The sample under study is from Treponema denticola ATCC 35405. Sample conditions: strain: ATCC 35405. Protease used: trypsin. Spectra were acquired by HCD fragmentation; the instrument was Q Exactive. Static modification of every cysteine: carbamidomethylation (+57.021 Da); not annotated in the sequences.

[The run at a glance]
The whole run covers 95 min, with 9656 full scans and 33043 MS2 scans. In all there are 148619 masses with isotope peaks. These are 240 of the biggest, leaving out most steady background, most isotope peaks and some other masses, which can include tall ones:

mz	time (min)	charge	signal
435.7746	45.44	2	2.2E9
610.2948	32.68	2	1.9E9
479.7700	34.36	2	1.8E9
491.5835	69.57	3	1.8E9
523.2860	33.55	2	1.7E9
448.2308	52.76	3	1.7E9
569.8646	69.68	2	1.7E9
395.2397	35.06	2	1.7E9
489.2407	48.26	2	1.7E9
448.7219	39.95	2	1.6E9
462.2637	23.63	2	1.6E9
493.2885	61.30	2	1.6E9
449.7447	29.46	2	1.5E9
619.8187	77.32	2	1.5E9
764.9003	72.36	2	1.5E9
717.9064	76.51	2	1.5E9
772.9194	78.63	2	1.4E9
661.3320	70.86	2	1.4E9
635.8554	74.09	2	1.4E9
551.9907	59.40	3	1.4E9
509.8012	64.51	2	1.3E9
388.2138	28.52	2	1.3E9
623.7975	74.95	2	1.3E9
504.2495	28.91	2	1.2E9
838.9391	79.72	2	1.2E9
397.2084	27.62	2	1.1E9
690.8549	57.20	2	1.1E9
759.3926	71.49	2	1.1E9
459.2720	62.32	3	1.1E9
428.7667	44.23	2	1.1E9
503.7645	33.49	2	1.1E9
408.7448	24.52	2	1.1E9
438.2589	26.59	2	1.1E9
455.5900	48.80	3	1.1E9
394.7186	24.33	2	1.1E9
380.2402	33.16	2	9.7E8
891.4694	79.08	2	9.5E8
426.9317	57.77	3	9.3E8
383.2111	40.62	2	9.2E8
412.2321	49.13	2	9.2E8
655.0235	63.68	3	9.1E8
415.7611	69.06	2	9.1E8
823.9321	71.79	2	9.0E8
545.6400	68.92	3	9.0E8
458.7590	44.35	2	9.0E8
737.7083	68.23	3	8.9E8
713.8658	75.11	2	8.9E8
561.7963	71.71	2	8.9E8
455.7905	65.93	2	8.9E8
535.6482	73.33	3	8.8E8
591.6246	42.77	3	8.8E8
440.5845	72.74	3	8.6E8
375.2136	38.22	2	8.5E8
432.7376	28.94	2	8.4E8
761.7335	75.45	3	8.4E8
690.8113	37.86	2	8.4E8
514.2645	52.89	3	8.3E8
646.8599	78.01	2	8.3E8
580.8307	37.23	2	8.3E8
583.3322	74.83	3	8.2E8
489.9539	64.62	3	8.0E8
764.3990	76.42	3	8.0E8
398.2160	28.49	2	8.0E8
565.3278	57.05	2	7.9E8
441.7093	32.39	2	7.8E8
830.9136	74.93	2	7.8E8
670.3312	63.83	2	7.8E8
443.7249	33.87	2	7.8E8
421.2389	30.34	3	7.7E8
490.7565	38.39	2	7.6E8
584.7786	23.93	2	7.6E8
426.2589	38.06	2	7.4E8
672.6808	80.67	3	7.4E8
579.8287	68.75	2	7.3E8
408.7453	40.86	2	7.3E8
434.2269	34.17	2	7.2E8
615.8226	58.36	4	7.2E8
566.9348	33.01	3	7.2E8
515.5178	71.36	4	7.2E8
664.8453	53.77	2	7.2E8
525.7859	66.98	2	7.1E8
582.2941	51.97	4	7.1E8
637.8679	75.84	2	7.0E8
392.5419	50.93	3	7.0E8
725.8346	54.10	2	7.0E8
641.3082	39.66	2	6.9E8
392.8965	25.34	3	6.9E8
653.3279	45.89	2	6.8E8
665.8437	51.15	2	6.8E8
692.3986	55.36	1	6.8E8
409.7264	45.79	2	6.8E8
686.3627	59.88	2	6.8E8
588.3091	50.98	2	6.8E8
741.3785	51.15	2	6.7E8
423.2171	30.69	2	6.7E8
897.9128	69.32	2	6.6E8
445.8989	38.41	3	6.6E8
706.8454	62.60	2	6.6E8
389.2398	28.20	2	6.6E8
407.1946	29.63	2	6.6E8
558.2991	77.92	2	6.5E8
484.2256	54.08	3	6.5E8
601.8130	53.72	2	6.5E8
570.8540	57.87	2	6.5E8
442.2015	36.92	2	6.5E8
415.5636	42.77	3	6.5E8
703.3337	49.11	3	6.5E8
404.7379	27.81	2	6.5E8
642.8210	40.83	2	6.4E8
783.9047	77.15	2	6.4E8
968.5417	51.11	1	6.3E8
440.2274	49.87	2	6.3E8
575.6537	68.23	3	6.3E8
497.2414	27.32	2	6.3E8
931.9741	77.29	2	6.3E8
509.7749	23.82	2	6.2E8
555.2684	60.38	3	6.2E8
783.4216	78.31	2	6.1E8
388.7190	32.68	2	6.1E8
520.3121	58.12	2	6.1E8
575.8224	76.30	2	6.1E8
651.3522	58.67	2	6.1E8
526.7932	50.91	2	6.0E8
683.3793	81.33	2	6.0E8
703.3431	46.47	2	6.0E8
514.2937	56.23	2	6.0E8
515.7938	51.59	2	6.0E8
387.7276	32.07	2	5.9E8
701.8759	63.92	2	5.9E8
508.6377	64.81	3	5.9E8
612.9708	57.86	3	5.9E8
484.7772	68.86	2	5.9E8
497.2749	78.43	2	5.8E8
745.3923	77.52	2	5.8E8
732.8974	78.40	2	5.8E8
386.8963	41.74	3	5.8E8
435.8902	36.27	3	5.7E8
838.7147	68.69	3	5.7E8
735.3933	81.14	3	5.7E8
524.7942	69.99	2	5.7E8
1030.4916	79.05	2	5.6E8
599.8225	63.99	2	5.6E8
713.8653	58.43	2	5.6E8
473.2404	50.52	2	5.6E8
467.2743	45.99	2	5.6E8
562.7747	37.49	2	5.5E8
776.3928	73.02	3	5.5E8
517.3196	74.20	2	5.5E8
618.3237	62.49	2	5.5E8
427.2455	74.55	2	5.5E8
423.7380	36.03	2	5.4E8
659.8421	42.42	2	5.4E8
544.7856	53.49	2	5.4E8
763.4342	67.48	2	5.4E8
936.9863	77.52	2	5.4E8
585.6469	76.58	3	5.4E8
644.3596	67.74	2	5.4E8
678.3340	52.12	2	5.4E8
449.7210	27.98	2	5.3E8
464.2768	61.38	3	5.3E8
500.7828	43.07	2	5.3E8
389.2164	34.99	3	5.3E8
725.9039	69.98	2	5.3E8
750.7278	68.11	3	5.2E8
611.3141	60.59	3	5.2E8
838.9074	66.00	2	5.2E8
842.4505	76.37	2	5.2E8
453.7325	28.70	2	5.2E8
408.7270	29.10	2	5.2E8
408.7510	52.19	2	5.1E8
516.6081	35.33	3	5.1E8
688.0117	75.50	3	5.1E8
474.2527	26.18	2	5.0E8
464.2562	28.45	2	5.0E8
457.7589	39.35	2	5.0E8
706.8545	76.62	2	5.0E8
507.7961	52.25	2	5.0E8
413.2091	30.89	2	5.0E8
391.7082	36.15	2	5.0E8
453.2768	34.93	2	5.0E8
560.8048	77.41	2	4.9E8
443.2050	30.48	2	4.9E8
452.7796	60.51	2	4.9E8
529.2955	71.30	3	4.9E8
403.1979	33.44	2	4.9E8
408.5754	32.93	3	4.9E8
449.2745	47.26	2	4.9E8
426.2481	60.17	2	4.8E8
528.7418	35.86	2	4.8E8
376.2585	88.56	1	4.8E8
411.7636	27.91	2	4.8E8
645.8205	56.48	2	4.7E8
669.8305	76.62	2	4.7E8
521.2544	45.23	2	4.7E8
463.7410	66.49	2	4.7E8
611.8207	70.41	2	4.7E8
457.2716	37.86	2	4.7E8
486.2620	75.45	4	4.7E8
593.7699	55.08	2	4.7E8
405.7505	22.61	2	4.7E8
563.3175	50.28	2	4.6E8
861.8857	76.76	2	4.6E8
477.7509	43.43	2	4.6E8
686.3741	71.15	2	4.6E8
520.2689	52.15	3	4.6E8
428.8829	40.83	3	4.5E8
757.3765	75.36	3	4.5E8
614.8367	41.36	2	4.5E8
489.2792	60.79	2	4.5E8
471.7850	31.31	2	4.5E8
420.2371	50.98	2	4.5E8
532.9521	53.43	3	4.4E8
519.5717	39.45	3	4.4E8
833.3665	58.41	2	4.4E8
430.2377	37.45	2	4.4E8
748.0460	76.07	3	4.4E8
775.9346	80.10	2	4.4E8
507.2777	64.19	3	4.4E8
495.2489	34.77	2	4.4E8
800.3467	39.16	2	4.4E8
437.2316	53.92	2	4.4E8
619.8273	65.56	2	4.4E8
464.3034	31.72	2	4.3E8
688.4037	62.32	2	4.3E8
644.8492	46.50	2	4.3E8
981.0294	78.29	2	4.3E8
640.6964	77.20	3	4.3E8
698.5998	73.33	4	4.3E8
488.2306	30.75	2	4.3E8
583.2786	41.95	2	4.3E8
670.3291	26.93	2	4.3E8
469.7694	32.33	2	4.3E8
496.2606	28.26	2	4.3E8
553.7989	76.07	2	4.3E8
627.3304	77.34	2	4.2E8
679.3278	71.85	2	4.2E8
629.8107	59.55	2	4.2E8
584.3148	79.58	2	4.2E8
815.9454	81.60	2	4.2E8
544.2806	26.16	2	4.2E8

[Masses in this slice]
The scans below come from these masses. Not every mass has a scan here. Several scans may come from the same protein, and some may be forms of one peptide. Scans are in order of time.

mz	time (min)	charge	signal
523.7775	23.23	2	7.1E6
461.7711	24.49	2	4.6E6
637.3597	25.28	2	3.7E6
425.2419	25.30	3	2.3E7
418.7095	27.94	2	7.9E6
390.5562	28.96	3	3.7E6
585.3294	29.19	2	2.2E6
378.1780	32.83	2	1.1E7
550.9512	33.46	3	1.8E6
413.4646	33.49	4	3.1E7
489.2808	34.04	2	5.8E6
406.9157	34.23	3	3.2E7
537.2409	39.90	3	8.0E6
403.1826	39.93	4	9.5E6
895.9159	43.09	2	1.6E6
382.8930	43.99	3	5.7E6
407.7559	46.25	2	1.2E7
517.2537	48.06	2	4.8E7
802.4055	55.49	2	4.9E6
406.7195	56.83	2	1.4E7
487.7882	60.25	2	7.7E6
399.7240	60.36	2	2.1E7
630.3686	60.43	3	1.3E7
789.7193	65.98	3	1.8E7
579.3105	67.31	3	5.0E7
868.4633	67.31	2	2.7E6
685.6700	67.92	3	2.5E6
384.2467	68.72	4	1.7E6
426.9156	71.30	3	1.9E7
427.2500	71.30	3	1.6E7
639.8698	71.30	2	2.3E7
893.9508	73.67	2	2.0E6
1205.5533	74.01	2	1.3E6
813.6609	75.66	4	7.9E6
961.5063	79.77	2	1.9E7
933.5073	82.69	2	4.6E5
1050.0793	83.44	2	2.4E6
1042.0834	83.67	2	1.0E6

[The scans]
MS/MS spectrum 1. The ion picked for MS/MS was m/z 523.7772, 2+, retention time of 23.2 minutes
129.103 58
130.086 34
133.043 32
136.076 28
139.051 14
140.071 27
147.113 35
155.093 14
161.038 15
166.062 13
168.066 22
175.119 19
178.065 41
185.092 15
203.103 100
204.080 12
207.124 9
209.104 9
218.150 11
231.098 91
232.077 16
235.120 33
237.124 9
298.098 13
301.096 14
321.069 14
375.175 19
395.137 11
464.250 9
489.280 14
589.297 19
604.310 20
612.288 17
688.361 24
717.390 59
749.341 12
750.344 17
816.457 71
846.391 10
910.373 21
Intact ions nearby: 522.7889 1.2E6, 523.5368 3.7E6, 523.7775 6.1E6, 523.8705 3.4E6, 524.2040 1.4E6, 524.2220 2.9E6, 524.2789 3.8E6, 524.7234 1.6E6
Possible peptides: {"TEVLDRGEK": "99%"}
Protein: Haem-binding uptake Tiki superfamily ChaN domain-containing protein (TDE_1290, Q73N65)
Ion assignments:
| m/z | ion |
|---|---|
| 147.113 | y1 |
| 489.280 | y4 |
| 604.310 | y5 |
| 717.390 | y6 |
| 816.457 | y7 |
| 231.098 | b2 |
| 129.103 | y1-H2O |
| 130.086 | y1-NH3 |
| 464.250 | y8-H2O^2 |
| 203.103 | a2 |

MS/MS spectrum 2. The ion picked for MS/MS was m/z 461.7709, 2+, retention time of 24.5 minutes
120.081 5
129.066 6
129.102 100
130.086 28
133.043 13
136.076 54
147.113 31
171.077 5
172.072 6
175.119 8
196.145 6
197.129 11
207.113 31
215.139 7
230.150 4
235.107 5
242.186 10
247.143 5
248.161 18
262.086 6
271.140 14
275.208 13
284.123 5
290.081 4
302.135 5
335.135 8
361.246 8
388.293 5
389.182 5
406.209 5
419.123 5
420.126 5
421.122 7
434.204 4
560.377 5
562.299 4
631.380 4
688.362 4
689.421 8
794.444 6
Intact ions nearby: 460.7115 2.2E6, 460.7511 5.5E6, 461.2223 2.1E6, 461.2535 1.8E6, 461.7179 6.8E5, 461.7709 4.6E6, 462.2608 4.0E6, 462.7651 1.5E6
Possible peptides: {"KYNGVITK": "99%"}
Protein: Adenylate/guanylate cyclase catalytic domain protein (TDE_0154, Q73RD5)
Ion assignments:
| m/z | ion |
|---|---|
| 147.113 | y1 |
| 248.161 | y2 |
| 361.246 | y3 |
| 631.380 | y6 |
| 794.444 | y7 |
| 406.209 | b3 |
| 562.299 | b5 |
| 129.102 | y1-H2O |
| 130.086 | y1-NH3 |
| 230.150 | y2-H2O |
| 389.182 | b3-NH3 |
| 271.140 | internal NGV |
| 335.135 | internal YNG |
| 434.204 | internal YNGV |
| 136.076 | Imm-Y |

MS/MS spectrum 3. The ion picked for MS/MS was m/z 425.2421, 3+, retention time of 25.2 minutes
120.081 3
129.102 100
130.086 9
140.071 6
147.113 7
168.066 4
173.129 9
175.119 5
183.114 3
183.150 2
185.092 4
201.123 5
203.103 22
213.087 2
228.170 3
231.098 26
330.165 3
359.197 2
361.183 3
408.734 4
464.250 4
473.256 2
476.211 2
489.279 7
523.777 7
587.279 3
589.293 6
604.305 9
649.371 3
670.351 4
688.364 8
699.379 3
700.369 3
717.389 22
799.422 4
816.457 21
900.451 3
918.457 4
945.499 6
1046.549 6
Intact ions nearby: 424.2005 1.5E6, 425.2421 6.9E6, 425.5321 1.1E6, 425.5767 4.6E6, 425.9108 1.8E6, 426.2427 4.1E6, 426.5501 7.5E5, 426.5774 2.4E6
Compared with scan 1, this peptide measures about 227.16 Da heavier. Recurring here: that scan's y1, y4, y5, y6 and y7.
Possible peptides: {"VKTEVLDRGEK": "99%"}
Protein: Haem-binding uptake Tiki superfamily ChaN domain-containing protein (TDE_1290, Q73N65)
Ion assignments:
| m/z | ion |
|---|---|
| 147.113 | y1 |
| 489.279 | y4 |
| 604.305 | y5 |
| 717.389 | y6 |
| 359.197 | y6^2 |
| 816.457 | y7 |
| 408.734 | y7^2 |
| 945.499 | y8 |
| 473.256 | y8^2 |
| 1046.549 | y9 |
| 523.777 | y9^2 |
| 228.170 | b2 |
| 129.102 | y1-H2O |
| 130.086 | y1-NH3 |
| 587.279 | y5-NH3 |
| 699.379 | y6-H2O |
| 700.369 | y6-NH3 |
| 799.422 | y7-NH3 |
| 464.250 | y8-H2O^2 |
| 330.165 | internal TEV |

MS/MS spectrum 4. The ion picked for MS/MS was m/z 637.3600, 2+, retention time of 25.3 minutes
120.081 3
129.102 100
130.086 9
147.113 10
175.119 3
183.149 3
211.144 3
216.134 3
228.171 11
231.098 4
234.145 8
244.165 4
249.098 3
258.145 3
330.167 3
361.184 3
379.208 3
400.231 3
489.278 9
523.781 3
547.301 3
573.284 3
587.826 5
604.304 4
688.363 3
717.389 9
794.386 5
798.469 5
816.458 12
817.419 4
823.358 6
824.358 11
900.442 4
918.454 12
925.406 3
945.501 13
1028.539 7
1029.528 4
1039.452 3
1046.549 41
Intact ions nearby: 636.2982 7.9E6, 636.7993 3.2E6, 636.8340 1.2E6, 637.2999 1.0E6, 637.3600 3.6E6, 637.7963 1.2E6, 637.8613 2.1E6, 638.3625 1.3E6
The same neutral mass as scan 3, in a different charge state and at about the same time. Recurring here: scan 3's y1, y4, y5, y6, y7, y8, y9 and y9^2.
Possible peptides: {"VKTEVLDRGEK": "99%"}
Protein: Haem-binding uptake Tiki superfamily ChaN domain-containing protein (TDE_1290, Q73N65)
Ion assignments:
| m/z | ion |
|---|---|
| 147.113 | y1 |
| 489.278 | y4 |
| 604.304 | y5 |
| 717.389 | y6 |
| 816.458 | y7 |
| 945.501 | y8 |
| 1046.549 | y9 |
| 523.781 | y9^2 |
| 587.826 | y10^2 |
| 228.171 | b2 |
| 129.102 | y1-H2O |
| 130.086 | y1-NH3 |
| 258.145 | y2-H2O |
| 1028.539 | y9-H2O |
| 1029.528 | y9-NH3 |
| 211.144 | b2-NH3 |
| 231.098 | internal TE |
| 330.167 | internal TEV |

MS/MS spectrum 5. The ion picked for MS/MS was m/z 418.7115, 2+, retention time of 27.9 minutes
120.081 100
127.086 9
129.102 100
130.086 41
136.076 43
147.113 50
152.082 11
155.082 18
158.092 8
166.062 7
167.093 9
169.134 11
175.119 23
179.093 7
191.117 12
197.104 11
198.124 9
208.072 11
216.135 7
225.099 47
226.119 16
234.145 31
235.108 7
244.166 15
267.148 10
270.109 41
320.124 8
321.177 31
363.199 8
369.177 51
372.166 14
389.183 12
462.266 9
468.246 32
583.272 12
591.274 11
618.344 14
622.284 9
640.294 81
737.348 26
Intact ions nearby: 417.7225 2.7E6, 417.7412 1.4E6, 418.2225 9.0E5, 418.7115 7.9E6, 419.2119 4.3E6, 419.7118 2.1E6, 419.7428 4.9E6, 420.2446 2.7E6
Possible peptides: {"VPGDFSSK": "99%"}
Protein: Adenylate/guanylate cyclase catalytic domain protein (TDE_0154, Q73RD5)
Ion assignments:
| m/z | ion |
|---|---|
| 147.113 | y1 |
| 234.145 | y2 |
| 321.177 | y3 |
| 468.246 | y4 |
| 583.272 | y5 |
| 640.294 | y6 |
| 737.348 | y7 |
| 369.177 | b4 |
| 129.102 | y1-H2O |
| 130.086 | y1-NH3 |
| 216.135 | y2-H2O |
| 622.284 | y6-H2O |
| 169.134 | a2 |
| 127.086 | internal PG-CO |
| 155.082 | internal PG |
| 235.108 | internal FS |
| 270.109 | internal PGD |
| 320.124 | internal GDF |
| 120.081 | Imm-F |

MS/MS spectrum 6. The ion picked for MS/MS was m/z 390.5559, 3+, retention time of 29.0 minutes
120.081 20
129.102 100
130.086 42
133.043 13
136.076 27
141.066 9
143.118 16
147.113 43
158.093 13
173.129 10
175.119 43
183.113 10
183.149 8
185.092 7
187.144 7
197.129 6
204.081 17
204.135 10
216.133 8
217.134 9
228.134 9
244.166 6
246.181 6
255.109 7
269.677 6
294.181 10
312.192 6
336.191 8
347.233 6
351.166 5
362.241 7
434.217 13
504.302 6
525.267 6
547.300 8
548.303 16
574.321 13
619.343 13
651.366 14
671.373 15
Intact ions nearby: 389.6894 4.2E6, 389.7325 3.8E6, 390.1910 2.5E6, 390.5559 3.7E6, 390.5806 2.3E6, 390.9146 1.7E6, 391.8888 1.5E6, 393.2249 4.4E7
Possible peptides: {"LNASLPPDSKK": "99%"}
Protein: Haem-binding uptake Tiki superfamily ChaN domain-containing protein (TDE_1290, Q73N65)
Ion assignments:
| m/z | ion |
|---|---|
| 147.113 | y1 |
| 362.241 | y3 |
| 574.321 | y5 |
| 671.373 | y6 |
| 336.191 | y6^2 |
| 228.134 | b2 |
| 129.102 | y1-H2O |
| 130.086 | y1-NH3 |
| 525.267 | internal PPDSK |

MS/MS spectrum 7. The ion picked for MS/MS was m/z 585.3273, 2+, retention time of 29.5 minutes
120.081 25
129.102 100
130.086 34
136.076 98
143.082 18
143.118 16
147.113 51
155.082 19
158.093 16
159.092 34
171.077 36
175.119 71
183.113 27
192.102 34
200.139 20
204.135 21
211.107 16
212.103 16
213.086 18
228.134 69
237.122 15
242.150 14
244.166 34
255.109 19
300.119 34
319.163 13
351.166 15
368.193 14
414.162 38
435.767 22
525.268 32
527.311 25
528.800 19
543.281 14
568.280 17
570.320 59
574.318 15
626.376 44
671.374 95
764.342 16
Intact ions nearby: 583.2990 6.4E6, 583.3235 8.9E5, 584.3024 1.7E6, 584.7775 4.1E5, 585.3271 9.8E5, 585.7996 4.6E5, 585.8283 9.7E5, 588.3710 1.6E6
The same neutral mass as scan 6, at another charge and at about the same time. The peaks in common include scan 6's b2, y1, y5 and y6.
Possible peptides: {"LNASLPPDSKK": "90%"}
Protein: Haem-binding uptake Tiki superfamily ChaN domain-containing protein (TDE_1290, Q73N65)
Ion assignments:
| m/z | ion |
|---|---|
| 147.113 | y1 |
| 574.318 | y5 |
| 671.374 | y6 |
| 228.134 | b2 |
| 129.102 | y1-H2O |
| 130.086 | y1-NH3 |
| 211.107 | b2-NH3 |
| 368.193 | b4-H2O |
| 200.139 | a2 |
| 300.119 | internal PDS |
| 525.268 | internal PPDSK |

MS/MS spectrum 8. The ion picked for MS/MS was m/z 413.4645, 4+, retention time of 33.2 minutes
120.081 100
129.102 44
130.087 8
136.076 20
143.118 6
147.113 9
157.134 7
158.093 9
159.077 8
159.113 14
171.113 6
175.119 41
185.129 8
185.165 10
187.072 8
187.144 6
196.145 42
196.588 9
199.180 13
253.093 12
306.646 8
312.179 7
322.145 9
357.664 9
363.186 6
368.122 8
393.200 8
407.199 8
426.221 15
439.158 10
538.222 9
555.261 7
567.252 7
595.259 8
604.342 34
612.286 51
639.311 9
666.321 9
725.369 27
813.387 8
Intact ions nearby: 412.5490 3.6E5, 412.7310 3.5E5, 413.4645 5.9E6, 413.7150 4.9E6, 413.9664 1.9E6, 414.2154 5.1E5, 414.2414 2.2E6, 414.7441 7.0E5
Possible peptides: {"FKDHDAVILGENHR": "99%"}
Protein: Haem-binding uptake Tiki superfamily ChaN domain-containing protein (TDE_1290, Q73N65)
Ion assignments:
| m/z | ion |
|---|---|
| 175.119 | y1 |
| 312.179 | y2 |
| 426.221 | y3 |
| 555.261 | y4 |
| 612.286 | y5 |
| 306.646 | y5^2 |
| 725.369 | y6 |
| 363.186 | y6^2 |
| 322.145 | b5^2 |
| 357.664 | b6^2 |
| 813.387 | b7 |
| 407.199 | b7^2 |
| 158.093 | y1-NH3 |
| 595.259 | y5-NH3 |
| 143.118 | internal AV-CO |
| 159.077 | internal DA-CO |
| 171.113 | internal AV |
| 187.072 | internal DA |
| 253.093 | internal DH |
| 368.122 | internal DHD |
| 439.158 | internal DHDA |
| 120.081 | Imm-F |

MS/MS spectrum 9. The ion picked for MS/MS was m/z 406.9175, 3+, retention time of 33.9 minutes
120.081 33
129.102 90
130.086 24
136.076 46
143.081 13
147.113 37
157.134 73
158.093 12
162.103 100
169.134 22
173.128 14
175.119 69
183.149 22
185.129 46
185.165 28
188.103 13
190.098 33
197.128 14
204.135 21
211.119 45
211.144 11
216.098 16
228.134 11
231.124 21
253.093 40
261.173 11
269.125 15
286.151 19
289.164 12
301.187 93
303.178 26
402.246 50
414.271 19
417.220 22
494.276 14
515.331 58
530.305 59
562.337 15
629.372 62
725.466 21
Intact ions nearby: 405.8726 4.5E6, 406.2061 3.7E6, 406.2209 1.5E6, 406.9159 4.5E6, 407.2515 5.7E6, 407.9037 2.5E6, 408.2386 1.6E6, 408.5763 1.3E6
Possible peptides: {"IKHDPLLVQR": "99%"}
Protein: Haem-binding uptake Tiki superfamily ChaN domain-containing protein (TDE_1290, Q73N65)
Ion assignments:
| m/z | ion |
|---|---|
| 175.119 | y1 |
| 303.178 | y2 |
| 402.246 | y3 |
| 515.331 | y4 |
| 725.466 | y6 |
| 494.276 | b4 |
| 158.093 | y1-NH3 |
| 286.151 | y2-NH3 |

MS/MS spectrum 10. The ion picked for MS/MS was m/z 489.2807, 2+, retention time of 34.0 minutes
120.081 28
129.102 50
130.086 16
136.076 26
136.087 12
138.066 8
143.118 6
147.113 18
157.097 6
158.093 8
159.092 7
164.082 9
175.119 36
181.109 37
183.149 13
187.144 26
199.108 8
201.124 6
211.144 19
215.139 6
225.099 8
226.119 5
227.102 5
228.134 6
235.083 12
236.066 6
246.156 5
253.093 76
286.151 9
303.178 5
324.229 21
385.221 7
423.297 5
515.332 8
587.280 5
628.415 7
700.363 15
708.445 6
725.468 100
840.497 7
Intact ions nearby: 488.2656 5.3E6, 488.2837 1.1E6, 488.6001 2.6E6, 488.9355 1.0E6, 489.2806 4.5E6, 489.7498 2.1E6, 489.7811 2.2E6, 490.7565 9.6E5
Relative to scan 9, the neutral mass is about 241.18 Da lighter. Shared peaks include that scan's y1, y2, y4 and y6. Moved by the same mass: that scan's b4 to 253.093 (b2 here).
Possible peptides: {"HDPLLVQR": "99%"}
Protein: Haem-binding uptake Tiki superfamily ChaN domain-containing protein (TDE_1290, Q73N65)
Ion assignments:
| m/z | ion |
|---|---|
| 175.119 | y1 |
| 303.178 | y2 |
| 515.332 | y4 |
| 628.415 | y5 |
| 725.468 | y6 |
| 840.497 | y7 |
| 253.093 | b2 |
| 158.093 | y1-NH3 |
| 286.151 | y2-NH3 |
| 385.221 | y3-NH3 |
| 708.445 | y6-NH3 |
| 235.083 | b2-H2O |
| 225.099 | a2 |
| 183.149 | internal PL-CO |
| 211.144 | internal PL |
| 228.134 | internal VQ |
| 324.229 | internal PLL |
| 423.297 | internal PLLV |

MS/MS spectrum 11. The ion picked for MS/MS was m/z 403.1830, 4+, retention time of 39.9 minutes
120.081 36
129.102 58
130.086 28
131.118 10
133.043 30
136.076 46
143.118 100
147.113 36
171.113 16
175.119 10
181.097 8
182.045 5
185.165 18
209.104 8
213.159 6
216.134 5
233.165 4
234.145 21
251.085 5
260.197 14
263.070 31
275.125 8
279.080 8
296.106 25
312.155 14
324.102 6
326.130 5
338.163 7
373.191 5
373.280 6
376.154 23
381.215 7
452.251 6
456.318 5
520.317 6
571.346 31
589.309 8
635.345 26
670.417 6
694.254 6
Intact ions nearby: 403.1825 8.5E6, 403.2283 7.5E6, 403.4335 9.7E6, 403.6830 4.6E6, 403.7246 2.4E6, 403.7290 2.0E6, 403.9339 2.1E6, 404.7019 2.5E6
Possible peptides: {"VLCYCGMHHAFSK": "99%"}
Protein: Haem-binding uptake Tiki superfamily ChaN domain-containing protein (TDE_1290, Q73N65)
Ion assignments:
| m/z | ion |
|---|---|
| 147.113 | y1 |
| 234.145 | y2 |
| 381.215 | y3 |
| 452.251 | y4 |
| 589.309 | y5 |
| 213.159 | b2 |
| 373.191 | b3 |
| 129.102 | y1-H2O |
| 130.086 | y1-NH3 |
| 216.134 | y2-H2O |
| 185.165 | a2 |
| 326.130 | internal GMH |
| 120.081 | Imm-F |
| 133.043 | Imm-C(cam) |
| 136.076 | Imm-Y |

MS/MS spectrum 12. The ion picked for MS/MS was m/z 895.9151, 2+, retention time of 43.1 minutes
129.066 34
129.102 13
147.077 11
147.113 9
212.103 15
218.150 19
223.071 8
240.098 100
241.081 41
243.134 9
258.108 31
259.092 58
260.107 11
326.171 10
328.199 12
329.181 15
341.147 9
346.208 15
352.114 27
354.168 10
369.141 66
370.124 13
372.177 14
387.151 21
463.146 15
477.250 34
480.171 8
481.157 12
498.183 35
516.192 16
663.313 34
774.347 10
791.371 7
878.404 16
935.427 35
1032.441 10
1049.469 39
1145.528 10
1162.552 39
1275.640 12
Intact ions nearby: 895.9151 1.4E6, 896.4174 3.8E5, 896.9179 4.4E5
Possible peptides: {"EQEEILNGSQGEMQAK": "99%"}
Protein: Phosphomevalonate dehydratase large subunit-like domain-containing protein (TDE_2207, Q73KL1)
Ion assignments:
| m/z | ion |
|---|---|
| 147.113 | y1 |
| 218.150 | y2 |
| 346.208 | y3 |
| 477.250 | y4 |
| 663.313 | y6 |
| 791.371 | y7 |
| 878.404 | y8 |
| 935.427 | y9 |
| 1049.469 | y10 |
| 1162.552 | y11 |
| 1275.640 | y12 |
| 258.108 | b2 |
| 387.151 | b3 |
| 516.192 | b4 |
| 129.102 | y1-H2O |
| 328.199 | y3-H2O |
| 329.181 | y3-NH3 |
| 774.347 | y7-NH3 |
| 1032.441 | y10-NH3 |
| 1145.528 | y11-NH3 |
| 240.098 | b2-H2O |
| 241.081 | b2-NH3 |
| 369.141 | b3-H2O |
| 370.124 | b3-NH3 |
| 498.183 | b4-H2O |
| 243.134 | internal EI |
| 259.092 | internal EE |
| 260.107 | internal MQ |
| 354.168 | internal EEI-H2O |
| 372.177 | internal EEI |

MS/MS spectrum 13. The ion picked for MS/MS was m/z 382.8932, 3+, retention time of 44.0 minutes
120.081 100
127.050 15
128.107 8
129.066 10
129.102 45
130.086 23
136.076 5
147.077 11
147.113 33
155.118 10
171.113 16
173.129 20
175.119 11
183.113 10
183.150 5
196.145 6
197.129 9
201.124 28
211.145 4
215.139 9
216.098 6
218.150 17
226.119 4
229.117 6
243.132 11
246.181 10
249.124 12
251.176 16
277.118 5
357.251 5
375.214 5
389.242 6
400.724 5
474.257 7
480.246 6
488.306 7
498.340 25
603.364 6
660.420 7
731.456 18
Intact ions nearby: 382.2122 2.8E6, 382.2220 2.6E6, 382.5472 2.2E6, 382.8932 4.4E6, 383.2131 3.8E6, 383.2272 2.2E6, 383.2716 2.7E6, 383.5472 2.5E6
Possible peptides: {"SSQIAFRPLK": "90%"}
Protein: Adenylate/guanylate cyclase catalytic domain protein (TDE_0154, Q73RD5)
Ion assignments:
| m/z | ion |
|---|---|
| 147.113 | y1 |
| 357.251 | y3 |
| 660.420 | y5 |
| 731.456 | y6 |
| 129.102 | y1-H2O |
| 130.086 | y1-NH3 |
| 147.077 | a2 |
| 375.214 | internal AFR |
| 120.081 | Imm-F |

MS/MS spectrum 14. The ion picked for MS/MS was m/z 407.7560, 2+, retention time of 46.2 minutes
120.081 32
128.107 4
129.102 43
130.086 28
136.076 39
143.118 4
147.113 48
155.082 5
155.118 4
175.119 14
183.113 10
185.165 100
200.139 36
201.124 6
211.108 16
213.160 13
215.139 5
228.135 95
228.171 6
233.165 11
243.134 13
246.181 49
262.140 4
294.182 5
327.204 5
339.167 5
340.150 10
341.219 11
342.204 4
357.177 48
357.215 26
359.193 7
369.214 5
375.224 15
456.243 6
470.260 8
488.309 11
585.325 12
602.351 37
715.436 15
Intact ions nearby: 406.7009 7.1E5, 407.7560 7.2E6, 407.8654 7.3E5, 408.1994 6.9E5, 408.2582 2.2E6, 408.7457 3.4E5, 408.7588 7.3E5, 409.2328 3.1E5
Possible peptides: {"VINLEVK": "99%"}
Protein: Adenylate/guanylate cyclase catalytic domain protein (TDE_0154, Q73RD5)
Ion assignments:
| m/z | ion |
|---|---|
| 147.113 | y1 |
| 246.181 | y2 |
| 375.224 | y3 |
| 488.309 | y4 |
| 602.351 | y5 |
| 715.436 | y6 |
| 213.160 | b2 |
| 327.204 | b3 |
| 129.102 | y1-H2O |
| 130.086 | y1-NH3 |
| 228.171 | y2-H2O |
| 357.215 | y3-H2O |
| 585.325 | y5-NH3 |
| 185.165 | a2 |
| 200.139 | internal IN-CO |
| 215.139 | internal LE-CO |
| 228.135 | internal IN |
| 243.134 | internal LE |
| 339.167 | internal NLE-H2O |
| 341.219 | internal INL |
| 342.204 | internal LEV |
| 357.177 | internal NLE |
| 456.243 | internal NLEV |
| 470.260 | internal INLE |

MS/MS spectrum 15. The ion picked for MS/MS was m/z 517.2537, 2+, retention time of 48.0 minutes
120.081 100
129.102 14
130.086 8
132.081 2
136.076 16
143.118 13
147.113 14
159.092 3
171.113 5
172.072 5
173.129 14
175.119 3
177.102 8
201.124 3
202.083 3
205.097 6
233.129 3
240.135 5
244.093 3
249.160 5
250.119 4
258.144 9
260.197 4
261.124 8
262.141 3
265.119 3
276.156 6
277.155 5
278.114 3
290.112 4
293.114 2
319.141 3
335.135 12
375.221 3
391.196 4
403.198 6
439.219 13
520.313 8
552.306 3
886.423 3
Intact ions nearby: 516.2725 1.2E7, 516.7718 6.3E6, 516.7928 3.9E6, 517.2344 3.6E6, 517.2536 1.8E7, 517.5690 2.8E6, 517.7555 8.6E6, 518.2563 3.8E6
Possible peptides: {"FGNYLYEK": "99%"}
Protein: Haem-binding uptake Tiki superfamily ChaN domain-containing protein (TDE_1290, Q73N65)
Ion assignments:
| m/z | ion |
|---|---|
| 147.113 | y1 |
| 276.156 | y2 |
| 439.219 | y3 |
| 552.306 | y4 |
| 886.423 | y7 |
| 205.097 | b2 |
| 319.141 | b3 |
| 129.102 | y1-H2O |
| 130.086 | y1-NH3 |
| 258.144 | y2-H2O |
| 177.102 | a2 |
| 172.072 | internal GN |
| 249.160 | internal YL-CO |
| 250.119 | internal NY-CO |
| 265.119 | internal YE-CO |
| 277.155 | internal YL |
| 278.114 | internal NY |
| 293.114 | internal YE |
| 335.135 | internal GNY |
| 391.196 | internal NYL |
| 120.081 | Imm-F |
| 136.076 | Imm-Y |

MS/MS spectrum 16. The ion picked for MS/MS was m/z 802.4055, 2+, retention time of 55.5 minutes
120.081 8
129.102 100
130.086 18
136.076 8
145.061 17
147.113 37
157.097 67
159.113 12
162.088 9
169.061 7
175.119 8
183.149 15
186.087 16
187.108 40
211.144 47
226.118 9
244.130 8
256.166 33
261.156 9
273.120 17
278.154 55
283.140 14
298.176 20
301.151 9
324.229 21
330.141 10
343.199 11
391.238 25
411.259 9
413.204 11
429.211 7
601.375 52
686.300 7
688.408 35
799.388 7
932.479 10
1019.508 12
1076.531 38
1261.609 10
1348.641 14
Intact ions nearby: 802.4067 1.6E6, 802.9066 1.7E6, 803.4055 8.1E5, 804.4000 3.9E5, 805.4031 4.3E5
Possible peptides: {"GVVSGQGSEDSPLIMK": "99%"}
Protein: Cell shape-determining protein MreC (mreC, Q73N06)
Ion assignments:
| m/z | ion |
|---|---|
| 147.113 | y1 |
| 278.154 | y2 |
| 391.238 | y3 |
| 601.375 | y5 |
| 688.408 | y6 |
| 932.479 | y8 |
| 1019.508 | y9 |
| 1076.531 | y10 |
| 1261.609 | y12 |
| 1348.641 | y13 |
| 157.097 | b2 |
| 256.166 | b3 |
| 343.199 | b4 |
| 130.086 | y1-NH3 |
| 129.102 | a2 |
| 145.061 | internal SG |
| 159.113 | internal VS-CO |
| 183.149 | internal PL-CO |
| 186.087 | internal GQ |
| 187.108 | internal VS |
| 211.144 | internal PL |
| 226.118 | internal VSG-H2O |
| 244.130 | internal VSG |
| 273.120 | internal SGQ |
| 298.176 | internal SPL |
| 324.229 | internal PLI |
| 330.141 | internal SGQG |
| 411.259 | internal SPLI |
| 413.204 | internal DSPL |

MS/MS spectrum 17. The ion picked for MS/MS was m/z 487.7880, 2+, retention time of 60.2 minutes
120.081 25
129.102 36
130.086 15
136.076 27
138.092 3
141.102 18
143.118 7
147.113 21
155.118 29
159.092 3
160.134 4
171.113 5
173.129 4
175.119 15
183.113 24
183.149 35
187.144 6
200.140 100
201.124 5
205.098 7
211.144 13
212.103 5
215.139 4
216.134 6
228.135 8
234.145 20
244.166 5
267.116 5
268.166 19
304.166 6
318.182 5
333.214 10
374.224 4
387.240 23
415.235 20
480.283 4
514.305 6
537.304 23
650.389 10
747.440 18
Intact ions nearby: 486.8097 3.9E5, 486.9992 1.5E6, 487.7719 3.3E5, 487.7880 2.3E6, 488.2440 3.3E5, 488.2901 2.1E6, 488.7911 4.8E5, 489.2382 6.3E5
Possible peptides: {"NIPIGFVSK": "99%"}
Protein: Cell shape-determining protein MreC (mreC, Q73N06)
Ion assignments:
| m/z | ion |
|---|---|
| 147.113 | y1 |
| 234.145 | y2 |
| 333.214 | y3 |
| 480.283 | y4 |
| 537.304 | y5 |
| 650.389 | y6 |
| 747.440 | y7 |
| 374.224 | y7^2 |
| 228.135 | b2 |
| 129.102 | y1-H2O |
| 130.086 | y1-NH3 |
| 216.134 | y2-H2O |
| 200.140 | a2 |
| 143.118 | internal IG-CO |
| 171.113 | internal IG |
| 183.149 | internal IP-CO |
| 205.098 | internal GF |
| 211.144 | internal IP |
| 268.166 | internal PIG |
| 304.166 | internal GFV |
| 318.182 | internal IGF |
| 415.235 | internal PIGF |
| 514.305 | internal PIGFV |
| 120.081 | Imm-F |

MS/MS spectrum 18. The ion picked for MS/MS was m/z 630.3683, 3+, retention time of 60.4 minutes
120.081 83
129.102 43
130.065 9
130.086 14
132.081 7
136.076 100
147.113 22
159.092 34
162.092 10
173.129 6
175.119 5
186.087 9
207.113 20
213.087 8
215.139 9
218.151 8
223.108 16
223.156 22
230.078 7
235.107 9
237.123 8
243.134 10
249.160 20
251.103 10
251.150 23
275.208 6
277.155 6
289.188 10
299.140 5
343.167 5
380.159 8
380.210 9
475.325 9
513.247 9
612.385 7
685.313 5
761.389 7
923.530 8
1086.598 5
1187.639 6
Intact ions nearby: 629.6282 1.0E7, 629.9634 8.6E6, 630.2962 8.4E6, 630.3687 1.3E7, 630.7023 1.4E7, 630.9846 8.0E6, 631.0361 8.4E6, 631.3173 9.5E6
Possible peptides: no peptide assigned

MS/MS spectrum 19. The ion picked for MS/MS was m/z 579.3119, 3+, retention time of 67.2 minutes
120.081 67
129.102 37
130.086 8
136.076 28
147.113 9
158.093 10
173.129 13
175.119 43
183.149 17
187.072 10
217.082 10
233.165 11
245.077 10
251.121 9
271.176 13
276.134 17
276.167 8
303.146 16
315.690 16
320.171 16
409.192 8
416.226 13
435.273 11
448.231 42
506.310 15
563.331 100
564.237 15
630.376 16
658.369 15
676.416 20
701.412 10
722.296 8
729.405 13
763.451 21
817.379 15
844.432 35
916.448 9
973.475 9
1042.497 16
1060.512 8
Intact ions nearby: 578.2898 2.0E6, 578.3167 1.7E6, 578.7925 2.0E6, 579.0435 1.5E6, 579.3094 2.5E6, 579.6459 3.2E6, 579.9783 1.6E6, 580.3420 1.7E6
Possible peptides: {"YRQPIADESLGAFIR": "99%"}
Protein: Haem-binding uptake Tiki superfamily ChaN domain-containing protein (TDE_1290, Q73N65)
Ion assignments:
| m/z | ion |
|---|---|
| 175.119 | y1 |
| 435.273 | y3 |
| 506.310 | y4 |
| 563.331 | y5 |
| 676.416 | y6 |
| 763.451 | y7 |
| 320.171 | b2 |
| 448.231 | b3 |
| 658.369 | b5 |
| 729.405 | b6 |
| 844.432 | b7 |
| 973.475 | b8 |
| 1060.512 | b9 |
| 158.093 | y1-NH3 |
| 271.176 | y2-NH3 |
| 303.146 | b2-NH3 |
| 1042.497 | b9-H2O |
| 630.376 | a5 |
| 701.412 | a6 |
| 187.072 | internal AD |
| 217.082 | internal ES |
| 245.077 | internal DE |
| 276.134 | internal GAF |
| 120.081 | Imm-F |
| 136.076 | Imm-Y |

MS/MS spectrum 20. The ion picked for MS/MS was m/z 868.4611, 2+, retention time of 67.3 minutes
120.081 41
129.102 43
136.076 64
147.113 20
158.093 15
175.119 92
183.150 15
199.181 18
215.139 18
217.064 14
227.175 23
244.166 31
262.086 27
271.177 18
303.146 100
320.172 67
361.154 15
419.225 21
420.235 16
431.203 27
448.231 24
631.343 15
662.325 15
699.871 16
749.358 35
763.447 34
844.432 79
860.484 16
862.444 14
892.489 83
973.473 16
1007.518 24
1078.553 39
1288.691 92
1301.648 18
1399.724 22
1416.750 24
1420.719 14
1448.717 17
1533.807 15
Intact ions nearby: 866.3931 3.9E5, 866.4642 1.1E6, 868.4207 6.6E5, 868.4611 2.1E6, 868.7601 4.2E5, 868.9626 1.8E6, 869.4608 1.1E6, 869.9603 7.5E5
Same neutral mass as scan 19, in a different charge state and at about the same time. The peaks in common include scan 19's b2, b3, b7, b8, y1 and y7.
Possible peptides: {"YRQPIADESLGAFIR": "99%"}
Protein: Haem-binding uptake Tiki superfamily ChaN domain-containing protein (TDE_1290, Q73N65)
Ion assignments:
| m/z | ion |
|---|---|
| 175.119 | y1 |
| 763.447 | y7 |
| 892.489 | y8 |
| 1007.518 | y9 |
| 1078.553 | y10 |
| 1288.691 | y12 |
| 1416.750 | y13 |
| 320.172 | b2 |
| 448.231 | b3 |
| 844.432 | b7 |
| 973.473 | b8 |
| 1301.648 | b12 |
| 1448.717 | b13 |
| 158.093 | y1-NH3 |
| 271.177 | y2-NH3 |
| 1399.724 | y13-NH3 |
| 699.871 | y13-H2O^2 |
| 303.146 | b2-NH3 |
| 431.203 | b3-NH3 |
| 420.235 | a3 |
| 1420.719 | a13 |
| 120.081 | Imm-F |
| 136.076 | Imm-Y |

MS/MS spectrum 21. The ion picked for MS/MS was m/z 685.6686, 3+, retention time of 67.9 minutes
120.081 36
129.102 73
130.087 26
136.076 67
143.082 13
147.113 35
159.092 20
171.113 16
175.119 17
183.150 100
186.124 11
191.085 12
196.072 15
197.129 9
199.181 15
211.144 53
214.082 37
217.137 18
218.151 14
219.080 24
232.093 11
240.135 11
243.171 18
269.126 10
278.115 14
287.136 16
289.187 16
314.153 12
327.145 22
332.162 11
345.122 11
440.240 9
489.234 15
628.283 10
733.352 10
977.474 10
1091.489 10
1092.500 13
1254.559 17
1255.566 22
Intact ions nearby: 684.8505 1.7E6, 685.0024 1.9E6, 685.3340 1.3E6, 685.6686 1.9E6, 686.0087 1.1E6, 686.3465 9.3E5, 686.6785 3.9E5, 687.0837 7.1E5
Possible peptides: {"GSSMIIPIYDYQCHVAAK isolated at M+2": "90%"}
Protein: Cell shape-determining protein MreC (mreC, Q73N06)
Ion assignments:
| m/z | ion |
|---|---|
| 147.113 | y1 |
| 218.151 | y2 |
| 289.187 | y3 |
| 1091.489 | y9 |
| 1254.559 | y10 |
| 232.093 | b3 |
| 129.102 | y1-H2O |
| 130.087 | y1-NH3 |
| 214.082 | b3-H2O |
| 345.122 | b4-H2O |
| 314.153 | internal SMI-H2O |
| 332.162 | internal SMI |
| 489.234 | internal PIYD |
| 136.076 | Imm-Y |
| 1092.500 | y9 13C |
| 1255.566 | y10 13C |

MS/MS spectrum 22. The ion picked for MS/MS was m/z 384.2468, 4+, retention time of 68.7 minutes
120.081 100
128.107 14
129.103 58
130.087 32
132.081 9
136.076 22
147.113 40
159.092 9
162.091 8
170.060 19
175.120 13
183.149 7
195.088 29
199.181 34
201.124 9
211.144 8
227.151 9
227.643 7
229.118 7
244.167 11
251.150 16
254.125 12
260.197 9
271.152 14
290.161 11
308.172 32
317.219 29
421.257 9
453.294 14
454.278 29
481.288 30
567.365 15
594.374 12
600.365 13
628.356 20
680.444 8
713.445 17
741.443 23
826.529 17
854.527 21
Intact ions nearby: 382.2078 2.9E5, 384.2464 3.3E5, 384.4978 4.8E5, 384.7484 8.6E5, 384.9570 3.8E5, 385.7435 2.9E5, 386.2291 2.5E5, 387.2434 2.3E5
Possible peptides: {"LINRPLFLLHGIK": "98%"}
Protein: Peptidase S9 prolyl oligopeptidase catalytic domain-containing protein (TDE_0192, Q73R99)
Ion assignments:
| m/z | ion |
|---|---|
| 147.113 | y1 |
| 260.197 | y2 |
| 317.219 | y3 |
| 454.278 | y4 |
| 227.643 | y4^2 |
| 567.365 | y5 |
| 680.444 | y6 |
| 594.374 | b5 |
| 854.527 | b7 |
| 129.103 | y1-H2O |
| 130.087 | y1-NH3 |
| 199.181 | a2 |
| 826.529 | a7 |
| 183.149 | internal PL-CO |
| 195.088 | internal HG |
| 211.144 | internal PL |
| 251.150 | internal LH |
| 271.152 | internal NR |
| 308.172 | internal LHG |
| 421.257 | internal LLHG |
| 481.288 | internal INRP |
| 120.081 | Imm-F |

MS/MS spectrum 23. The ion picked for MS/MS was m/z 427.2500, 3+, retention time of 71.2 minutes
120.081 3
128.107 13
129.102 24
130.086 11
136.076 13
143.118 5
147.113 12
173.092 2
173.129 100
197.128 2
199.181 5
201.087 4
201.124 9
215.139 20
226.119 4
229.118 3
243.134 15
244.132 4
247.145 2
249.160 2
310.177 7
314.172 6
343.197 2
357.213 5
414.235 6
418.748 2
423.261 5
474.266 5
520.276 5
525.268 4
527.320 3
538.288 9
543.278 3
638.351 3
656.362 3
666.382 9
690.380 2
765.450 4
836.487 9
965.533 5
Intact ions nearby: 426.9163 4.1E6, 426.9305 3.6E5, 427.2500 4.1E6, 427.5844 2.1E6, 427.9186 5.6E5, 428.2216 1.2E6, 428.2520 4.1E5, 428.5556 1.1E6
Possible peptides: {"SIIEAVKDLYK isolated at M+1": "99%"}
Protein: Haem-binding uptake Tiki superfamily ChaN domain-containing protein (TDE_1290, Q73N65)
Ion assignments:
| m/z | ion |
|---|---|
| 147.113 | y1 |
| 310.177 | y2 |
| 423.261 | y3 |
| 538.288 | y4 |
| 666.382 | y5 |
| 765.450 | y6 |
| 836.487 | y7 |
| 418.748 | y7^2 |
| 965.533 | y8 |
| 201.124 | b2 |
| 129.102 | y1-H2O |
| 130.086 | y1-NH3 |
| 520.276 | y4-H2O |
| 474.266 | y8-H2O^2 |
| 173.129 | a2 |
| 173.092 | internal EA-CO |
| 201.087 | internal EA |
| 215.139 | internal IE-CO |
| 229.118 | internal DL |
| 243.134 | internal IE |
| 244.132 | internal KD |
| 314.172 | internal IEA |
| 343.197 | internal VKD |
| 357.213 | internal KDL |
| 414.235 | internal AVKD |
| 136.076 | Imm-Y |

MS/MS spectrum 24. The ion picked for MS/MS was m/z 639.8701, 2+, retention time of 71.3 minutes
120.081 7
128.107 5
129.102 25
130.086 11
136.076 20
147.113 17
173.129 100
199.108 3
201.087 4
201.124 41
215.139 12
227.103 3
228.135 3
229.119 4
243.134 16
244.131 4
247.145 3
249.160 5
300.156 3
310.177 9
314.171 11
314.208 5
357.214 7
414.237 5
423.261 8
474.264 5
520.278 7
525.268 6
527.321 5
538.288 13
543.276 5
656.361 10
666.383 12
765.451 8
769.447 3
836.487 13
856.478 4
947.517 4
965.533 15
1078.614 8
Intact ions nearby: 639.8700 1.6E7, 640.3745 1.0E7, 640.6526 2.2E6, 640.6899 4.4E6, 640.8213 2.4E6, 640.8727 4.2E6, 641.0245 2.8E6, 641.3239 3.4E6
Possible peptides: {"SIIEAVKDLYK": "99%"}
Protein: Haem-binding uptake Tiki superfamily ChaN domain-containing protein (TDE_1290, Q73N65)
Ion assignments:
| m/z | ion |
|---|---|
| 147.113 | y1 |
| 310.177 | y2 |
| 423.261 | y3 |
| 538.288 | y4 |
| 666.383 | y5 |
| 765.451 | y6 |
| 836.487 | y7 |
| 965.533 | y8 |
| 1078.614 | y9 |
| 201.124 | b2 |
| 314.208 | b3 |
| 856.478 | b8 |
| 129.102 | y1-H2O |
| 130.086 | y1-NH3 |
| 520.278 | y4-H2O |
| 947.517 | y8-H2O |
| 474.264 | y8-H2O^2 |
| 173.129 | a2 |
| 201.087 | internal EA |
| 215.139 | internal IE-CO |
| 229.119 | internal DL |
| 243.134 | internal IE |
| 244.131 | internal KD |
| 300.156 | internal EAV |
| 314.171 | internal IEA |
| 357.214 | internal KDL |
| 414.237 | internal AVKD |
| 136.076 | Imm-Y |

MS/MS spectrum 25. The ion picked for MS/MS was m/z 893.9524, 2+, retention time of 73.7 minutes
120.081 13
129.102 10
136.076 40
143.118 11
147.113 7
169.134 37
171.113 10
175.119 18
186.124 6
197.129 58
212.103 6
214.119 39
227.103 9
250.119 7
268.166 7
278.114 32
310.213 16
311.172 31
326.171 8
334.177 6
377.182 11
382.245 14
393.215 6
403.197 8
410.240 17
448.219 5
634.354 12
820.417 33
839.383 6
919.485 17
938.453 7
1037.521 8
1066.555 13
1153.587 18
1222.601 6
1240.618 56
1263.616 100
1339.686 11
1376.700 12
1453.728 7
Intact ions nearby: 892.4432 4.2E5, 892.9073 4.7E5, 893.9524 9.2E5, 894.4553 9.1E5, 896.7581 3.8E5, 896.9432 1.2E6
Possible peptides: {"AVYNVSSFVGESVSSVR": "99%"}
Protein: Cell shape-determining protein MreC (mreC, Q73N06)
Ion assignments:
| m/z | ion |
|---|---|
| 175.119 | y1 |
| 634.354 | y6 |
| 820.417 | y8 |
| 919.485 | y9 |
| 1066.555 | y10 |
| 1153.587 | y11 |
| 1240.618 | y12 |
| 1339.686 | y13 |
| 1453.728 | y14 |
| 171.113 | b2 |
| 334.177 | b3 |
| 448.219 | b4 |
| 1222.601 | y12-H2O |
| 143.118 | a2 |
| 377.182 | internal VYN |
| 120.081 | Imm-F |
| 136.076 | Imm-Y |
Further peaks fit a co-eluting peptide: VNPVIPEVVNQVCYR (2+), giving b2 214.119, b3 311.172, b4 410.240, y6 839.383, y7 938.453, y8 1037.521, y10 1263.616, y11 1376.700

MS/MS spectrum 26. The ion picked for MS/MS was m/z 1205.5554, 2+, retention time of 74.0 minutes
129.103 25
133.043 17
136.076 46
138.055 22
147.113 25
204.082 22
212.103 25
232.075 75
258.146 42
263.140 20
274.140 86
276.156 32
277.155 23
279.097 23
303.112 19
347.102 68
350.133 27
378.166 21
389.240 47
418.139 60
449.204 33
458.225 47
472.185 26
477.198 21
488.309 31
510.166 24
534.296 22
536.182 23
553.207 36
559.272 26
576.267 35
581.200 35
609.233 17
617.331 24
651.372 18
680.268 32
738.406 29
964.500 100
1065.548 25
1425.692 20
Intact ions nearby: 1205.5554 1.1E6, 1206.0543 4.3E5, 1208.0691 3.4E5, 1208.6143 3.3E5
Possible peptides: {"ACADYVLQNYM(ox)TPESYVIEK": "99%"}
Protein: Haem-binding uptake Tiki superfamily ChaN domain-containing protein (TDE_1290, Q73N65)
Ion assignments:
| m/z | ion |
|---|---|
| 147.113 | y1 |
| 276.156 | y2 |
| 389.240 | y3 |
| 488.309 | y4 |
| 651.372 | y5 |
| 738.406 | y6 |
| 964.500 | y8 |
| 1065.548 | y9 |
| 232.075 | b2 |
| 303.112 | b3 |
| 418.139 | b4 |
| 581.200 | b5 |
| 680.268 | b6 |
| 129.103 | y1-H2O |
| 258.146 | y2-H2O |
| 1425.692 | y12-CH4SO |
| 204.082 | a2 |
| 553.207 | a5 |
| 263.140 | internal YV |
| 279.097 | internal DY |
| 347.102 | internal CAD |
| 350.133 | internal ADY |
| 378.166 | internal DYV |
| 449.204 | internal ADYV |
| 477.198 | internal PESY |
| 510.166 | internal CADY |
| 576.267 | internal PESYV |
| 133.043 | Imm-C(cam) |
| 136.076 | Imm-Y |

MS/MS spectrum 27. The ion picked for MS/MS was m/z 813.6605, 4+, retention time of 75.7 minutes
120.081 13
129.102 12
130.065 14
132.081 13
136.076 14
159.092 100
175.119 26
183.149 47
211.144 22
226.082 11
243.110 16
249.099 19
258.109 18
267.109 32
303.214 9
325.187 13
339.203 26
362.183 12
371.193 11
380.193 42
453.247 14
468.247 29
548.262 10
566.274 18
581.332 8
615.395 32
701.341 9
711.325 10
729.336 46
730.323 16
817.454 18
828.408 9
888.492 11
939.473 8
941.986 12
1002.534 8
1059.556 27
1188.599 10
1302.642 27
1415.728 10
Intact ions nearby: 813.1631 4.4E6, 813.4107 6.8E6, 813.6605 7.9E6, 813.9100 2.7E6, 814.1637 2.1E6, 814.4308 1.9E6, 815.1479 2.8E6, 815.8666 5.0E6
Possible peptides: {"EHLWYPINQWPIQEINEGNASDAQIKR isolated at M+2": "98%"}
Protein: Haem-binding uptake Tiki superfamily ChaN domain-containing protein (TDE_1290, Q73N65)
Ion assignments:
| m/z | ion |
|---|---|
| 175.119 | y1 |
| 303.214 | y2 |
| 615.395 | y5 |
| 817.454 | y7 |
| 888.492 | y8 |
| 1002.534 | y9 |
| 1059.556 | y10 |
| 1188.599 | y11 |
| 1302.642 | y12 |
| 1415.728 | y13 |
| 941.986 | y17^2 |
| 267.109 | b2 |
| 380.193 | b3 |
| 566.274 | b4 |
| 729.336 | b5 |
| 939.473 | b7 |
| 828.408 | y15-NH3^2 |
| 249.099 | b2-H2O |
| 362.183 | b3-H2O |
| 548.262 | b4-H2O |
| 711.325 | b5-H2O |
| 701.341 | a5 |
| 183.149 | internal PI-CO |
| 211.144 | internal PI |
| 243.110 | internal NQ |
| 258.109 | internal QE |
| 325.187 | internal PIN |
| 339.203 | internal PIQ |
| 371.193 | internal IQE |
| 453.247 | internal PINQ |
| 468.247 | internal PIQE |
| 581.332 | internal PIQEI |
| 136.076 | Imm-Y |
| 159.092 | Imm-W |

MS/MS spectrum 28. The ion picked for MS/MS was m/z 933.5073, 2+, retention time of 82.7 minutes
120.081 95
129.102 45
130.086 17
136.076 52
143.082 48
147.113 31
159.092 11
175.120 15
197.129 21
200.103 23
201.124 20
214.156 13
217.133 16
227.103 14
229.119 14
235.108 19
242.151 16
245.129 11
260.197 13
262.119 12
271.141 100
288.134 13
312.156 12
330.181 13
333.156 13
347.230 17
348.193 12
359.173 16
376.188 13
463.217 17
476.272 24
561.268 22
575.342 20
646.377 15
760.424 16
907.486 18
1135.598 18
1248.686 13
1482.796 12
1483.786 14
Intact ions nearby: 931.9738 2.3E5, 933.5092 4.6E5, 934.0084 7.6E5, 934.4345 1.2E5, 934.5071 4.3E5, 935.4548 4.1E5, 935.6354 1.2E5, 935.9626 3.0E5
Possible peptides: {"AAQISFLDIFNAVESIK": "99%"}
Protein: Rrf2 family protein (TDE_0801, Q73PJ8)
Ion assignments:
| m/z | ion |
|---|---|
| 147.113 | y1 |
| 260.197 | y2 |
| 347.230 | y3 |
| 476.272 | y4 |
| 575.342 | y5 |
| 646.377 | y6 |
| 760.424 | y7 |
| 907.486 | y8 |
| 1135.598 | y10 |
| 1248.686 | y11 |
| 1482.796 | y13 |
| 143.082 | b2 |
| 271.141 | b3 |
| 129.102 | y1-H2O |
| 130.086 | y1-NH3 |
| 200.103 | internal AQ |
| 201.124 | internal IS |
| 214.156 | internal QI-CO |
| 229.119 | internal LD |
| 235.108 | internal SF |
| 242.151 | internal QI |
| 262.119 | internal FN |
| 330.181 | internal ISF-H2O |
| 333.156 | internal FNA |
| 348.193 | internal ISF |
| 376.188 | internal FLD |
| 463.217 | internal SFLD |
| 120.081 | Imm-F |

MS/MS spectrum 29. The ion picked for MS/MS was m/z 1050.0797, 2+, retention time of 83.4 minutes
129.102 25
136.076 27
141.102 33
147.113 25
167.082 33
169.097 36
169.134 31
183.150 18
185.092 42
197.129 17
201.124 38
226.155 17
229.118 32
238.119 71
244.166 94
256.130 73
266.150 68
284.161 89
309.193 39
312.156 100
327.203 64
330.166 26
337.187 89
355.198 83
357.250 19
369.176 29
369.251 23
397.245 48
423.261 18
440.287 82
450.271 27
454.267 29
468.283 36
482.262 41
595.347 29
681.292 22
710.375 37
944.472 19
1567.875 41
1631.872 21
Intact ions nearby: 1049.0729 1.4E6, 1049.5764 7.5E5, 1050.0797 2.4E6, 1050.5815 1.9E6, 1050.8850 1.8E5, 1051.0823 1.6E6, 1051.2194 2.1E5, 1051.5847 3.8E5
Possible peptides: {"APSVLPVDGIIDYAM(ox)ALLPK": "90%"}
Protein: Haem-binding uptake Tiki superfamily ChaN domain-containing protein (TDE_1290, Q73N65)
Ion assignments:
| m/z | ion |
|---|---|
| 147.113 | y1 |
| 244.166 | y2 |
| 357.250 | y3 |
| 1631.872 | y15 |
| 169.097 | b2 |
| 256.130 | b3 |
| 355.198 | b4 |
| 468.283 | b5 |
| 129.102 | y1-H2O |
| 226.155 | y2-H2O |
| 1567.875 | y15-CH4SO |
| 238.119 | b3-H2O |
| 337.187 | b4-H2O |
| 450.271 | b5-H2O |
| 141.102 | a2 |
| 327.203 | a4 |
| 440.287 | a5 |
| 266.150 | internal PSV-H2O |
| 284.161 | internal PSV |
| 312.156 | internal PVD |
| 369.176 | internal PVDG |
| 397.245 | internal PSVL |
| 482.262 | internal PVDGI |
| 595.347 | internal PVDGII |
| 136.076 | Imm-Y |

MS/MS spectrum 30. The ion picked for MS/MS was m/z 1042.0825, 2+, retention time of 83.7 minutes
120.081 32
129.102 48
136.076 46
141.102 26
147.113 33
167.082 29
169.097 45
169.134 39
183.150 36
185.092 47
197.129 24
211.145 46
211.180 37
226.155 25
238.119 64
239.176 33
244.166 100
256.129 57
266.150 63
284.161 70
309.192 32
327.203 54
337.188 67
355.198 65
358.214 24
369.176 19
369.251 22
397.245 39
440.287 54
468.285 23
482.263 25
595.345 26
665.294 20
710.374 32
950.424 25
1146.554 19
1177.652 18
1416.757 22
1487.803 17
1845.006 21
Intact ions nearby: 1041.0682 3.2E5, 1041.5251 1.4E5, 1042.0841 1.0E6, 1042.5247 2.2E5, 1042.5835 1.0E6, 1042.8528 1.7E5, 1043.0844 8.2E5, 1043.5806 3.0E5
Compared with scan 29, this peptide measures about 15.99 Da lighter. Recurring here: scan 29's b2, b3, b4, b5, y1 and y2.
Possible peptides: {"APSVLPVDGIIDYAMALLPK": "90%"}
Protein: Haem-binding uptake Tiki superfamily ChaN domain-containing protein (TDE_1290, Q73N65)
Ion assignments:
| m/z | ion |
|---|---|
| 147.113 | y1 |
| 244.166 | y2 |
| 169.097 | b2 |
| 256.129 | b3 |
| 355.198 | b4 |
| 468.285 | b5 |
| 1177.652 | b12 |
| 129.102 | y1-H2O |
| 226.155 | y2-H2O |
| 238.119 | b3-H2O |
| 337.188 | b4-H2O |
| 141.102 | a2 |
| 327.203 | a4 |
| 440.287 | a5 |
| 266.150 | internal PSV-H2O |
| 284.161 | internal PSV |
| 369.176 | internal PVDG |
| 397.245 | internal PSVL |
| 482.263 | internal PVDGI |
| 595.345 | internal PVDGII |
| 136.076 | Imm-Y |

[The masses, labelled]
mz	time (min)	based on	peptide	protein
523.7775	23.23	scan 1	TEVLDRGEK	Haem-binding uptake Tiki superfamily ChaN domain-containing protein (Q73N65)
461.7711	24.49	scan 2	KYNGVITK	Adenylate/guanylate cyclase catalytic domain protein (Q73RD5)
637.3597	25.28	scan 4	VKTEVLDRGEK	Haem-binding uptake Tiki superfamily ChaN domain-containing protein (Q73N65)
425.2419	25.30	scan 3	VKTEVLDRGEK	Haem-binding uptake Tiki superfamily ChaN domain-containing protein (Q73N65)
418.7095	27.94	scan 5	VPGDFSSK	Adenylate/guanylate cyclase catalytic domain protein (Q73RD5)
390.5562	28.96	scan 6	LNASLPPDSKK	Haem-binding uptake Tiki superfamily ChaN domain-containing protein (Q73N65)
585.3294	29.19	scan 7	LNASLPPDSKK	Haem-binding uptake Tiki superfamily ChaN domain-containing protein (Q73N65)
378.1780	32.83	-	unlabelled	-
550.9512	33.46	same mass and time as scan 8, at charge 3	FKDHDAVILGENHR	Haem-binding uptake Tiki superfamily ChaN domain-containing protein (Q73N65)
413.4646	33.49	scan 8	FKDHDAVILGENHR	Haem-binding uptake Tiki superfamily ChaN domain-containing protein (Q73N65)
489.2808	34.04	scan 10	HDPLLVQR	Haem-binding uptake Tiki superfamily ChaN domain-containing protein (Q73N65)
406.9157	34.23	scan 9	IKHDPLLVQR	Haem-binding uptake Tiki superfamily ChaN domain-containing protein (Q73N65)
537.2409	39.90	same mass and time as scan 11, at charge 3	VLCYCGMHHAFSK	Haem-binding uptake Tiki superfamily ChaN domain-containing protein (Q73N65)
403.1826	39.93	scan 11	VLCYCGMHHAFSK	Haem-binding uptake Tiki superfamily ChaN domain-containing protein (Q73N65)
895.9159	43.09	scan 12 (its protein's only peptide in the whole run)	EQEEILNGSQGEMQAK	Phosphomevalonate dehydratase large subunit-like domain-containing protein (Q73KL1) (rests on one peptide)
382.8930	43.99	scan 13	SSQIAFRPLK	Adenylate/guanylate cyclase catalytic domain protein (Q73RD5)
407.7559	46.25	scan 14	VINLEVK	Adenylate/guanylate cyclase catalytic domain protein (Q73RD5)
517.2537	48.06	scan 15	FGNYLYEK	Haem-binding uptake Tiki superfamily ChaN domain-containing protein (Q73N65)
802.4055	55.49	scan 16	GVVSGQGSEDSPLIMK	mreC
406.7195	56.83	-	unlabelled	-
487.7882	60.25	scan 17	NIPIGFVSK	mreC
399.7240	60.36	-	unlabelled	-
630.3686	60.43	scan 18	unlabelled	-
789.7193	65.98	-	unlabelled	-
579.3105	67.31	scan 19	YRQPIADESLGAFIR	Haem-binding uptake Tiki superfamily ChaN domain-containing protein (Q73N65)
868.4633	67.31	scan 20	YRQPIADESLGAFIR	Haem-binding uptake Tiki superfamily ChaN domain-containing protein (Q73N65)
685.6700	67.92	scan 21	GSSMIIPIYDYQCHVAAK isolated at M+2	mreC
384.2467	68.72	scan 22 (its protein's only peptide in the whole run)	LINRPLFLLHGIK	Peptidase S9 prolyl oligopeptidase catalytic domain-containing protein (Q73R99) (rests on one peptide)
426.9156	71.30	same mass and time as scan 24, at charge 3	SIIEAVKDLYK	Haem-binding uptake Tiki superfamily ChaN domain-containing protein (Q73N65)
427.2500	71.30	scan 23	SIIEAVKDLYK isolated at M+1	Haem-binding uptake Tiki superfamily ChaN domain-containing protein (Q73N65)
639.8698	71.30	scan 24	SIIEAVKDLYK	Haem-binding uptake Tiki superfamily ChaN domain-containing protein (Q73N65)
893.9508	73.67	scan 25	AVYNVSSFVGESVSSVR	mreC
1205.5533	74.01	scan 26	ACADYVLQNYM(ox)TPESYVIEK	Haem-binding uptake Tiki superfamily ChaN domain-containing protein (Q73N65)
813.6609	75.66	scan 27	EHLWYPINQWPIQEINEGNASDAQIKR isolated at M+2	Haem-binding uptake Tiki superfamily ChaN domain-containing protein (Q73N65)
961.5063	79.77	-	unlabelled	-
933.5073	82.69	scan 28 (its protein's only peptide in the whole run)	AAQISFLDIFNAVESIK	Rrf2 family protein (Q73PJ8) (rests on one peptide)
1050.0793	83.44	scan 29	APSVLPVDGIIDYAM(ox)ALLPK	Haem-binding uptake Tiki superfamily ChaN domain-containing protein (Q73N65)
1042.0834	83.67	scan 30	APSVLPVDGIIDYAMALLPK	Haem-binding uptake Tiki superfamily ChaN domain-containing protein (Q73N65)

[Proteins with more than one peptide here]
- Scans 1, 3, 4, 6, 7, 8, 9, 10, 11, 15, 19, 20, 23, 24, 26, 27, 29 and 30: 13 peptides of Haem-binding uptake Tiki superfamily ChaN domain-containing protein (TDE_1290, Q73N65). These scans cover residues 22-65, 134-144, 187-225, 231-238, 260-279, 348-374 and 379-389 of its 389 residues.
- Scans 2, 5, 13 and 14: 4 peptides of Adenylate/guanylate cyclase catalytic domain protein (TDE_0154, Q73RD5). These scans cover residues 36-42, 86-93, 156-165 and 495-502 of its 692 residues.
- Scans 16, 17, 21 and 25: 4 peptides of Cell shape-determining protein MreC (mreC, Q73N06). These scans cover residues 52-68, 171-188, 196-211 and 241-249 of its 287 residues.